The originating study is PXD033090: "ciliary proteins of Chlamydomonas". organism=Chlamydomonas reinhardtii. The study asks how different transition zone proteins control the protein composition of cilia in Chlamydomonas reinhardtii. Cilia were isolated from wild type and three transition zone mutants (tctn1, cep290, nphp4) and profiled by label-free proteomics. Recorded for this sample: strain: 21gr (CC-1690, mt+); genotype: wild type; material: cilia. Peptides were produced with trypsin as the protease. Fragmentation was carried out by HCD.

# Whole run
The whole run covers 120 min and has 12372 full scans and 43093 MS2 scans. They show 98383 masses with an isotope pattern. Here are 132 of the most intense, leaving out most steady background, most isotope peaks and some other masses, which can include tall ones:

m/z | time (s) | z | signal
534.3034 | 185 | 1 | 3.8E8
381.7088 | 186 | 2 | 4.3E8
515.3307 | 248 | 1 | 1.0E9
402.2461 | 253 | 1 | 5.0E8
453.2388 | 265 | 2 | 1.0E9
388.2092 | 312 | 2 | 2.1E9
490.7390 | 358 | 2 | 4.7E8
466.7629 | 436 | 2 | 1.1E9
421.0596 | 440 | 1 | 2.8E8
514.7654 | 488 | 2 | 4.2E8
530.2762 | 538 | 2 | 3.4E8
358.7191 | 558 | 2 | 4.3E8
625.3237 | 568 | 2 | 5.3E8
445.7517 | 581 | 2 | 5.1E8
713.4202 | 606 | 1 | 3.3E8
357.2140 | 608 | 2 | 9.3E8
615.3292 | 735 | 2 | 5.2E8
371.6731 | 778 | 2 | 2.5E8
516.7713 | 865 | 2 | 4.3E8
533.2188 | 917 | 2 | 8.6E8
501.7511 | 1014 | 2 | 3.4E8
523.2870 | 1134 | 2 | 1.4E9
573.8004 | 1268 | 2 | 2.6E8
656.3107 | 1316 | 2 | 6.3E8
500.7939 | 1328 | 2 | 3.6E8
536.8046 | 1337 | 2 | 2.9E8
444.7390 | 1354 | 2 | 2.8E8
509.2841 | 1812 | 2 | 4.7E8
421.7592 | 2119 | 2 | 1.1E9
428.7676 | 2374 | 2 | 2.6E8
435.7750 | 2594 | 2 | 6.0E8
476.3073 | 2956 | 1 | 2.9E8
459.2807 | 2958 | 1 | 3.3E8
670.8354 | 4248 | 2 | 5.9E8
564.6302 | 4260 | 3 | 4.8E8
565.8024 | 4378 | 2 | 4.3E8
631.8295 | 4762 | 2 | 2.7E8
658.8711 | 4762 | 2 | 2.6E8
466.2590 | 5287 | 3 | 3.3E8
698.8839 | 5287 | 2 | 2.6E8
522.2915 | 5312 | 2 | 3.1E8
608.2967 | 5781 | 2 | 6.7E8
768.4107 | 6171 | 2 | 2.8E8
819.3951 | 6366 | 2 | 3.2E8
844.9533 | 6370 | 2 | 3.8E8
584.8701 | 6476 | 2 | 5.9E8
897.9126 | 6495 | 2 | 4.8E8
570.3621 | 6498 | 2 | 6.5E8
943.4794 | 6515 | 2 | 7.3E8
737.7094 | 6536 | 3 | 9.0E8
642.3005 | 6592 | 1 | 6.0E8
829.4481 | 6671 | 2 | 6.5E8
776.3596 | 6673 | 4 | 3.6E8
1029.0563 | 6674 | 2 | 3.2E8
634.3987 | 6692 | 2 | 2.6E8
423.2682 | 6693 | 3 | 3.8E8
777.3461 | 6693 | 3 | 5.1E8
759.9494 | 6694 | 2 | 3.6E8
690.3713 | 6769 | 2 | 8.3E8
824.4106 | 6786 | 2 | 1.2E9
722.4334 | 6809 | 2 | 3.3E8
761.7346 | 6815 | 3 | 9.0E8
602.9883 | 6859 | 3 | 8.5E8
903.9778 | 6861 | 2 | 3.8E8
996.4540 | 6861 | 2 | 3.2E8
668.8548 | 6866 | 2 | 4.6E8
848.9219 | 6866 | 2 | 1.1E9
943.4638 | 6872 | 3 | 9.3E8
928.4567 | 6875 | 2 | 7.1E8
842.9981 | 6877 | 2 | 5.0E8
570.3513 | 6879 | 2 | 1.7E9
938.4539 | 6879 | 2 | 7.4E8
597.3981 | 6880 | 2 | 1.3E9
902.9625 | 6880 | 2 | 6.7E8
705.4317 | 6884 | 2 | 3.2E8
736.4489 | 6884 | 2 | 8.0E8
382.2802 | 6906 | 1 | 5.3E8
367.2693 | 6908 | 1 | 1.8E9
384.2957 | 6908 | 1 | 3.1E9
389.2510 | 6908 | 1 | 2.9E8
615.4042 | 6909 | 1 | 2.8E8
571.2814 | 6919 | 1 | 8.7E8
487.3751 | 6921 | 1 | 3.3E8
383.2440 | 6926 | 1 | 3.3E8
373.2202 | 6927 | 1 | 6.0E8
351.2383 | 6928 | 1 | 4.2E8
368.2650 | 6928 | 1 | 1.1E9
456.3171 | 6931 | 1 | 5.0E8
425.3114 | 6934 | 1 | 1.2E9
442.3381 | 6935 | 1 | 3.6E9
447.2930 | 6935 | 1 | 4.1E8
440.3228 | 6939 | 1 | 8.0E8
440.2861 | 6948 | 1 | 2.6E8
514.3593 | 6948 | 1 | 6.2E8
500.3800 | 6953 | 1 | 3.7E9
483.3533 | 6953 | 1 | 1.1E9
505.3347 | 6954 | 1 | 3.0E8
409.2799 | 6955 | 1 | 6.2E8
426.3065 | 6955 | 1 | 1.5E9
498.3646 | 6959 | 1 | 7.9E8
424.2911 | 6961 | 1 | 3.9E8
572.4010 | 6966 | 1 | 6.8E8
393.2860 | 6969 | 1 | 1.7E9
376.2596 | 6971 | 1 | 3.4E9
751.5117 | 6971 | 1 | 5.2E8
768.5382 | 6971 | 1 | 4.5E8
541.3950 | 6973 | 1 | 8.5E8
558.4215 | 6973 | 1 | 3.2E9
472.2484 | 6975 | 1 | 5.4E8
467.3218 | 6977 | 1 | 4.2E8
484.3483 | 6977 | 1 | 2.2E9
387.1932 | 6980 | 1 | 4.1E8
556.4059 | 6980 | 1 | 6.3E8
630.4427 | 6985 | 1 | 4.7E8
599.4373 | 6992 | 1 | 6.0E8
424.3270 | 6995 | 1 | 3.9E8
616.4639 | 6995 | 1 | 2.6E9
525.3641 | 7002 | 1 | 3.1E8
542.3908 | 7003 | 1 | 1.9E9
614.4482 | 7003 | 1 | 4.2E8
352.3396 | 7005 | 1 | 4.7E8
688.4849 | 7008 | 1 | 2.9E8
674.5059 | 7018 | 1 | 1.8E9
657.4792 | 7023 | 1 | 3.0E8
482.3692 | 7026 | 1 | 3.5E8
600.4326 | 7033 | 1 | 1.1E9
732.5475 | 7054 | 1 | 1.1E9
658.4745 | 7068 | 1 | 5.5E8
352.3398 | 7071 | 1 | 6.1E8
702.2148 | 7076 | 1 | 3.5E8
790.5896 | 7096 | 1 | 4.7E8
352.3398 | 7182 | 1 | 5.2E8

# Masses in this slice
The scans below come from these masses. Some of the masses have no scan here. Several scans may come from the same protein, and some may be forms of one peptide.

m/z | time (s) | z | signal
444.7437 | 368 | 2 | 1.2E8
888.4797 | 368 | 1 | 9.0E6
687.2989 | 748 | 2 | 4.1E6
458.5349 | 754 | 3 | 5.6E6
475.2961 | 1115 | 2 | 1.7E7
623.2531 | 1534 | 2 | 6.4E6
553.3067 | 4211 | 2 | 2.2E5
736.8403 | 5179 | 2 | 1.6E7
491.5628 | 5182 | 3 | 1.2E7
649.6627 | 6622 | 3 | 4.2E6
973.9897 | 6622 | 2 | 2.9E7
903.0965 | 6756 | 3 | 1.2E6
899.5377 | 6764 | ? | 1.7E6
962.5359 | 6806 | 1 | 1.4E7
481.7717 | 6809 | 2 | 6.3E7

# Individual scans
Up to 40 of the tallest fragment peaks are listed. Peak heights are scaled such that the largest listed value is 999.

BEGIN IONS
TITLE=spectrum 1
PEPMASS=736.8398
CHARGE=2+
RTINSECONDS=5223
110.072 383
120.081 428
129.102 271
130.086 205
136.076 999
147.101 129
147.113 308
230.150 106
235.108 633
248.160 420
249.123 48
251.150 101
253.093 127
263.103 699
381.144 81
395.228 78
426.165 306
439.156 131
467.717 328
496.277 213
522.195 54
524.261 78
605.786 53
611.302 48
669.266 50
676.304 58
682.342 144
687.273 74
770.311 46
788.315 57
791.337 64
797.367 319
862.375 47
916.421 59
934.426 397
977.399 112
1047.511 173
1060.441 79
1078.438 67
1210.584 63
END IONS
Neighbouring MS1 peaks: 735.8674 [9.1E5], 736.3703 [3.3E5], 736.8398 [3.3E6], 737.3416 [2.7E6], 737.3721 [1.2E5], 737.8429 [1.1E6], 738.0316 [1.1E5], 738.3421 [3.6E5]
Leading candidate: DFYLHDADTFTK
ID confidence: secure
Protein: RIB72 protein (CHLRE_02g091700v5, Q8LKK4)
Annotated peaks: 110.072 is imm. H; 120.081 is imm. F; 129.102 is y1-H2O; 130.086 is y1-NH3; 136.076 is imm. Y; 147.113 is y1; 230.150 is y2-H2O; 235.108 is a2; 248.160 is y2; 249.123 is int. TF; 251.150 is int. LH; 253.093 is int. HD; 263.103 is b2; 395.228 is y3; 426.165 is b3; 439.156 is int. HDAD; 467.717 is y8²⁺; 496.277 is y4; 524.261 is y9²⁺; 605.786 is y10²⁺; 611.302 is y5; 676.304 is b5; 682.342 is y6; 791.337 is b6; 797.367 is y7; 862.375 is b7; 916.421 is y8-H2O; 934.426 is y8; 977.399 is b8; 1047.511 is y9; 1060.441 is b9-H2O; 1078.438 is b9; 1210.584 is y10

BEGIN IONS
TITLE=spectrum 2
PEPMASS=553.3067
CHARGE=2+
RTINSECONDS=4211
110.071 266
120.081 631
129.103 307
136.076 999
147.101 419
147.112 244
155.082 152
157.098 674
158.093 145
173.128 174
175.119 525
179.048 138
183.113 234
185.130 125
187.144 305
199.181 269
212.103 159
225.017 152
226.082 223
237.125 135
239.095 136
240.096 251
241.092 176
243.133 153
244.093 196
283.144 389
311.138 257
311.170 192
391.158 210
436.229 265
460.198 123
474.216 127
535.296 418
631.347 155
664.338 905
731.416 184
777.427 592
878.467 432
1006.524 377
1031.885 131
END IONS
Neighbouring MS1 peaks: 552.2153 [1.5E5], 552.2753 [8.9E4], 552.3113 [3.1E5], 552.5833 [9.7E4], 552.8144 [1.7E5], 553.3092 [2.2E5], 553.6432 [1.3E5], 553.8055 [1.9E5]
Leading candidate: VGATIEVFNR
ID confidence: secure
Protein: RIB72 protein (CHLRE_02g091700v5, Q8LKK4)
Annotated peaks: 120.081 is imm. F; 129.103 is a2; 157.098 is b2; 158.093 is y1-NH3; 175.119 is y1; 243.133 is int. IE; 311.170 is b4-H2O; 436.229 is y3; 535.296 is y4; 664.338 is y5; 777.427 is y6; 878.467 is y7; 1006.524 is y9

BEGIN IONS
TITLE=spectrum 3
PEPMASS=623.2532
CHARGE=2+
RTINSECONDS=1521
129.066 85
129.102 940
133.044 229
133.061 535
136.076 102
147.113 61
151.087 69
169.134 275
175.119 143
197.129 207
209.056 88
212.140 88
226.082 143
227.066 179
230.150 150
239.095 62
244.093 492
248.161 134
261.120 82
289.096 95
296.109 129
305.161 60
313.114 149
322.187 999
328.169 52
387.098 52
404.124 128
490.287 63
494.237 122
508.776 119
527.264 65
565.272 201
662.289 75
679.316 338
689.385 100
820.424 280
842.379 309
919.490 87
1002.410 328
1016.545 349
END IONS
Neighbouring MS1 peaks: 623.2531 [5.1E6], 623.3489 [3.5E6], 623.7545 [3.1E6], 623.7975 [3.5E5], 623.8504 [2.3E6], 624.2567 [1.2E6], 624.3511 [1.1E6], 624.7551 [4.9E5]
Leading candidate: DQC(cam)YNAGDFR
ID confidence: secure
Protein: RIB72 protein (CHLRE_02g091700v5, Q8LKK4)
Annotated peaks: 129.066 is int. AG; 133.044 is imm. C(cam); 136.076 is imm. Y; 175.119 is y1; 226.082 is b2-H2O; 227.066 is b2-NH3; 244.093 is b2; 289.096 is int. QC(cam); 305.161 is y2-NH3; 322.187 is y2; 387.098 is b3-NH3; 404.124 is b3; 494.237 is y4; 565.272 is y5; 662.289 is y6-NH3; 679.316 is y6; 842.379 is y7; 1002.410 is y8
Another precursor seems to contribute: KTPVMAQLETK [z=2] - 147.113 is y1; 230.150 is b2; 248.161 is y2; 490.287 is y4; 689.385 is y6; 820.424 is y7; 919.490 is y8; 1016.545 is y9

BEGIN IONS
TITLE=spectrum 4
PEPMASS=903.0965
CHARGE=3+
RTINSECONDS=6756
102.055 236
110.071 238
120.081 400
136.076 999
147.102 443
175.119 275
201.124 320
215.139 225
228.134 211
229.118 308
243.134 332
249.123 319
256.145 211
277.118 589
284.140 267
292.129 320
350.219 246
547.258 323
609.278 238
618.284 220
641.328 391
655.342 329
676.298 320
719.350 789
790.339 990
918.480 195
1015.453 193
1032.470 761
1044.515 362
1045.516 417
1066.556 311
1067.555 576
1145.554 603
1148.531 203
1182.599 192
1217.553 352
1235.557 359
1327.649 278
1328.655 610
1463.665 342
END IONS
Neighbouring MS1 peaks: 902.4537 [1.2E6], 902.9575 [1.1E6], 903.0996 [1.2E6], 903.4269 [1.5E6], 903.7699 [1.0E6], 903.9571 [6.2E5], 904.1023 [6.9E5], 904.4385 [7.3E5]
Leading candidate: VLHYYLEDDSVEVLEINENNSGR
ID confidence: probable
Protein: RIB72 protein (CHLRE_02g091700v5, Q8LKK4)
Annotated peaks: 102.055 is imm. E; 110.071 is imm. H; 136.076 is imm. Y; 175.119 is y1; 201.124 is int. VE-CO; 215.139 is int. LE-CO; 228.134 is int. IN; 229.118 is int. VE; 243.134 is int. LE; 350.219 is b3; 547.258 is y5; 609.278 is b10-H2O²⁺; 618.284 is b10²⁺; 676.298 is y6; 790.339 is y7; 918.480 is b7; 1015.453 is y9-NH3; 1032.470 is y9; 1145.554 is y10; 1148.531 is b9; 1217.553 is b10-H2O; 1235.557 is b10; 1463.665 is b12

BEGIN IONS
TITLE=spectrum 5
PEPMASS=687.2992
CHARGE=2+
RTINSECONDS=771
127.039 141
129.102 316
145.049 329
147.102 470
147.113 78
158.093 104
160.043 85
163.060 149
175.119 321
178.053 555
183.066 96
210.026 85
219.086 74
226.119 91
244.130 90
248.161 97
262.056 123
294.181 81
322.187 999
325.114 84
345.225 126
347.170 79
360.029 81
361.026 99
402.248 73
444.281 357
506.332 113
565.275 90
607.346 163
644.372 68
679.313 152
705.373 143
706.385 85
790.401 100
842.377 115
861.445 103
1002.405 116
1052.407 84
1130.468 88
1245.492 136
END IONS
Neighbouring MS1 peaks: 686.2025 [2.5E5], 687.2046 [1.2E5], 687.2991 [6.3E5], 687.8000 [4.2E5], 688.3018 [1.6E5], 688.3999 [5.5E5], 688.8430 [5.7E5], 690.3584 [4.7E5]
Against scan 3, this peptide measures about 128.09 Da heavier. The peaks in common include that scan's y1, y2, y5, y6, y7 and y8.
Leading candidate: KDQC(cam)YNAGDFR
ID confidence: secure
Protein: RIB72 protein (CHLRE_02g091700v5, Q8LKK4)
Annotated peaks: 158.093 is y1-NH3; 175.119 is y1; 226.119 is b2-H2O; 244.130 is b2; 322.187 is y2; 565.275 is y5; 679.313 is y6; 842.377 is y7; 1002.405 is y8; 1052.407 is b9; 1130.468 is y9; 1245.492 is y10

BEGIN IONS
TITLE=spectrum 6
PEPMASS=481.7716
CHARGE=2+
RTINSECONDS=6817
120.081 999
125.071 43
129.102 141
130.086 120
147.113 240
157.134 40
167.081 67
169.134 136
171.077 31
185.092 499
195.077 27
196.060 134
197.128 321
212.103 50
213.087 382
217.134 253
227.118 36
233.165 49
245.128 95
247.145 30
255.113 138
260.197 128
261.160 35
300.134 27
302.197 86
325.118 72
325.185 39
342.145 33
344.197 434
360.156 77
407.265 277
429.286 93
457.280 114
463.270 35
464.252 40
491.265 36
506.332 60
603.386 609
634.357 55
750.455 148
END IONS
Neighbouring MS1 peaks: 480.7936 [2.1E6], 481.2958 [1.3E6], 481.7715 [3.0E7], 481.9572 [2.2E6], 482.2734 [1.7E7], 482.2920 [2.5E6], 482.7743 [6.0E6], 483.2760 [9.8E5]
Leading candidate: DPFPVFLK
ID confidence: secure
Protein: RIB72 protein (CHLRE_02g091700v5, Q8LKK4)
Annotated peaks: 120.081 is imm. F; 129.102 is y1-H2O; 130.086 is y1-NH3; 147.113 is y1; 169.134 is int. PV-CO; 185.092 is a2; 195.077 is b2-H2O; 197.128 is int. PV; 213.087 is b2; 217.134 is int. PF-CO; 233.165 is int. FL-CO; 245.128 is int. PF; 247.145 is int. VF; 260.197 is y2; 261.160 is int. FL; 302.197 is y5²⁺; 342.145 is b3-H2O; 344.197 is int. FPV; 360.156 is b3; 407.265 is y3; 457.280 is int. PVFL; 491.265 is int. FPVF; 506.332 is y4; 603.386 is y5; 750.455 is y6

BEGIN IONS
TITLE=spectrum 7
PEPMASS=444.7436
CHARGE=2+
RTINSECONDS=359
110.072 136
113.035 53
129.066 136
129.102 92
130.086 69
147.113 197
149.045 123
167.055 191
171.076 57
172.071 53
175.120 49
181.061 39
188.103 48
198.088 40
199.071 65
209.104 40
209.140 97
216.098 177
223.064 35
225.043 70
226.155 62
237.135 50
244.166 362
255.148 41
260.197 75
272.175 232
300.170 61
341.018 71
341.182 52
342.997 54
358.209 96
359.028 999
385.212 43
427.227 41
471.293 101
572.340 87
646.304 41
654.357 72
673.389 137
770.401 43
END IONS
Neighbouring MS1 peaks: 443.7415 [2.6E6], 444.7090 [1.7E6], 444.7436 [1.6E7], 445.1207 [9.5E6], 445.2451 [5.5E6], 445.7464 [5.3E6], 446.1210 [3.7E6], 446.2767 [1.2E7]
Leading candidate: TNTTLNPK
ID confidence: secure
Protein: RIB72 protein (CHLRE_02g091700v5, Q8LKK4)
Annotated peaks: 129.102 is y1-H2O; 130.086 is y1-NH3; 147.113 is y1; 188.103 is a2; 198.088 is b2-H2O; 199.071 is b2-NH3; 216.098 is b2; 226.155 is y2-H2O; 244.166 is y2; 341.182 is y3-NH3; 358.209 is y3; 385.212 is y7-H2O²⁺; 471.293 is y4; 572.340 is y5; 673.389 is y6; 770.401 is y7-NH3

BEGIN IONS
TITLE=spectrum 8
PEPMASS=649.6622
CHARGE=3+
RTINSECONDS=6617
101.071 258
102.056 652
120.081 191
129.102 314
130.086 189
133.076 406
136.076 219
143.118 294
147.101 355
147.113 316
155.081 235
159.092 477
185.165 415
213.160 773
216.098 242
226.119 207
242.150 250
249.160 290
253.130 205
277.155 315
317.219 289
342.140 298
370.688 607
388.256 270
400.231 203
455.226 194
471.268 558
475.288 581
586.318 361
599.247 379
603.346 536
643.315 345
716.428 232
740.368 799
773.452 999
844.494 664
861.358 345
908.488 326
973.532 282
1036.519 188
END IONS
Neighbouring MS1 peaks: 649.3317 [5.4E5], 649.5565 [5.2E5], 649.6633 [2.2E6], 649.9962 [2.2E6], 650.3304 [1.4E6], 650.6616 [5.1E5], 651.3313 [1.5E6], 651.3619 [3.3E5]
Leading candidate: SGSGALTGDDLEAGLQSAGLK
ID confidence: secure
Protein: RIB72 protein (CHLRE_02g091700v5, Q8LKK4)
Annotated peaks: 101.071 is imm. Q; 102.056 is imm. E; 129.102 is y1-H2O; 130.086 is y1-NH3; 147.113 is y1; 216.098 is int. SGA; 242.150 is int. GAL; 317.219 is y3; 342.140 is b5-H2O; 388.256 is y4; 455.226 is b6-H2O; 475.288 is y5; 586.318 is y6-NH3; 603.346 is y6; 716.428 is y7; 773.452 is y8; 844.494 is y9; 861.358 is b10; 973.532 is y10

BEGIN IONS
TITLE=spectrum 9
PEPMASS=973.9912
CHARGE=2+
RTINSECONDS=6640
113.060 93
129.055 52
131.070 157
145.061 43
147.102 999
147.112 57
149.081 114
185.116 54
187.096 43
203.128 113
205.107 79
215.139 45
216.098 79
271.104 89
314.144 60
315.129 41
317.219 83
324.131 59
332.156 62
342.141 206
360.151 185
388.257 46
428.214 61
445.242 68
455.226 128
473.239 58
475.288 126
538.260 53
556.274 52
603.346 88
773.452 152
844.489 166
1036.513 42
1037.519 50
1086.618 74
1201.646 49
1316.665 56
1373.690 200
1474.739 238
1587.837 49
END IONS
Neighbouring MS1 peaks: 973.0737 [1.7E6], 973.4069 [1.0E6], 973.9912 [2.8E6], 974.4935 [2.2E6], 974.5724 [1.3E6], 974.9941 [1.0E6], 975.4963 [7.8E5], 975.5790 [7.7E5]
Same neutral mass as scan 8, in a different charge state and at about the same time. Recurring here: that scan's y1, y3, y4, y5, y6, y8 and y9.
Leading candidate: SGSGALTGDDLEAGLQSAGLK
ID confidence: secure
Protein: RIB72 protein (CHLRE_02g091700v5, Q8LKK4)
Annotated peaks: 145.061 is b2; 147.112 is y1; 215.139 is int. LT; 216.098 is int. QS; 271.104 is b4-H2O; 317.219 is y3; 332.156 is a5; 342.141 is b5-H2O; 360.151 is b5; 388.257 is y4; 445.242 is a6; 455.226 is b6-H2O; 473.239 is b6; 475.288 is y5; 556.274 is b7-H2O; 603.346 is y6; 773.452 is y8; 844.489 is y9; 1086.618 is y11; 1201.646 is y12; 1316.665 is y13; 1373.690 is y14; 1474.739 is y15; 1587.837 is y16

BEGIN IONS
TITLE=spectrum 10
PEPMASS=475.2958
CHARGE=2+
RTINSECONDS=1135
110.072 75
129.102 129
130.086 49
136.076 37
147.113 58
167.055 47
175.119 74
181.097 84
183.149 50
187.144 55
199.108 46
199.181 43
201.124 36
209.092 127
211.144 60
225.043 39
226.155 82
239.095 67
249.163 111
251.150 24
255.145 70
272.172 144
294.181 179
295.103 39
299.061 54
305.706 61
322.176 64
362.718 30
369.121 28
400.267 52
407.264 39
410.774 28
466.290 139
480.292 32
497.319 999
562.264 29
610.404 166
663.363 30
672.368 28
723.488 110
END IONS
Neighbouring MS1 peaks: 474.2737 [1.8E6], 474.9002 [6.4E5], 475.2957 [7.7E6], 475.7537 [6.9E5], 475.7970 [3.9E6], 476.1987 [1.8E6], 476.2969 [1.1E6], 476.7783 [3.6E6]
Leading candidate: EPILPKPR
ID confidence: secure
Protein: RIB72 protein (CHLRE_02g091700v5, Q8LKK4)
Annotated peaks: 175.119 is y1; 183.149 is int. PI-CO; 199.108 is a2; 209.092 is b2-H2O; 211.144 is int. PI; 226.155 is int. PK; 249.163 is y4²⁺; 255.145 is y2-NH3; 272.172 is y2; 305.706 is y5²⁺; 322.176 is b3-H2O; 400.267 is y3; 410.774 is y7²⁺; 466.290 is prec-H2O²⁺; 480.292 is y4-NH3; 497.319 is y4; 610.404 is y5; 723.488 is y6

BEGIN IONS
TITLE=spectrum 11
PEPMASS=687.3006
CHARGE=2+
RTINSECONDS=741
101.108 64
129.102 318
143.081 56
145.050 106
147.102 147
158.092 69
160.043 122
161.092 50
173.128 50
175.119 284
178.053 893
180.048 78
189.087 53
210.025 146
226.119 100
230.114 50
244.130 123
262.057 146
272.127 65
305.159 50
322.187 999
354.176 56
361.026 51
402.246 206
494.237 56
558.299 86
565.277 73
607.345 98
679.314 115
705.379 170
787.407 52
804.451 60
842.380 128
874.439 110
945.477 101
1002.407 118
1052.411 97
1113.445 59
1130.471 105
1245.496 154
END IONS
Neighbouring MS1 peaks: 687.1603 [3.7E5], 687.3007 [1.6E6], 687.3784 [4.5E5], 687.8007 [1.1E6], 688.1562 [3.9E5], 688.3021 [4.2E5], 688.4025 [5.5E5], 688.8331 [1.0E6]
Same precursor as scan 5. The peaks in common include that scan's y1, y2, y5, y6, y7, y8, y9 and y10.
Leading candidate: KDQC(cam)YNAGDFR
ID confidence: secure
Protein: RIB72 protein (CHLRE_02g091700v5, Q8LKK4)
Annotated peaks: 101.108 is a1; 158.092 is y1-NH3; 175.119 is y1; 226.119 is b2-H2O; 244.130 is b2; 305.159 is y2-NH3; 322.187 is y2; 354.176 is b3-H2O; 494.237 is y4; 565.277 is y5; 679.314 is y6; 842.380 is y7; 1002.407 is y8; 1052.411 is b9; 1113.445 is y9-NH3; 1130.471 is y9; 1245.496 is y10

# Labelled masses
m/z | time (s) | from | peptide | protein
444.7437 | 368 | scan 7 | TNTTLNPK | RIB72 protein (Q8LKK4)
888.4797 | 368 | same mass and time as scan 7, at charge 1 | TNTTLNPK | RIB72 protein (Q8LKK4)
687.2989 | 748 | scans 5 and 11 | KDQC(cam)YNAGDFR | RIB72 protein (Q8LKK4)
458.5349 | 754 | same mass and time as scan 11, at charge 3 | KDQC(cam)YNAGDFR | RIB72 protein (Q8LKK4)
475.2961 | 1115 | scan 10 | EPILPKPR | RIB72 protein (Q8LKK4)
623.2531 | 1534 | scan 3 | DQC(cam)YNAGDFR | RIB72 protein (Q8LKK4)
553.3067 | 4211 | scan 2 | VGATIEVFNR | RIB72 protein (Q8LKK4)
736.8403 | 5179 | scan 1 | DFYLHDADTFTK | RIB72 protein (Q8LKK4)
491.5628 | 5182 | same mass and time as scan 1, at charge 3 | DFYLHDADTFTK | RIB72 protein (Q8LKK4)
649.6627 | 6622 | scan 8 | SGSGALTGDDLEAGLQSAGLK | RIB72 protein (Q8LKK4)
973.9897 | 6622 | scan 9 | SGSGALTGDDLEAGLQSAGLK | RIB72 protein (Q8LKK4)
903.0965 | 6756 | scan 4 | VLHYYLEDDSVEVLEINENNSGR | RIB72 protein (Q8LKK4)
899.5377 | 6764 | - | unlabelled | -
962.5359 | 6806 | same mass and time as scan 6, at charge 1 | DPFPVFLK | RIB72 protein (Q8LKK4)
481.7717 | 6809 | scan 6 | DPFPVFLK | RIB72 protein (Q8LKK4)

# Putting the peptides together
- Scans 1, 2, 3, 4, 5, 6, 7, 8, 9, 10 and 11: 9 peptides of RIB72 protein (CHLRE_02g091700v5, Q8LKK4). These scans cover residues 293-323, 334-341, 344-354, 365-376, 397-404, 519-528 and 583-603 of its 635 residues.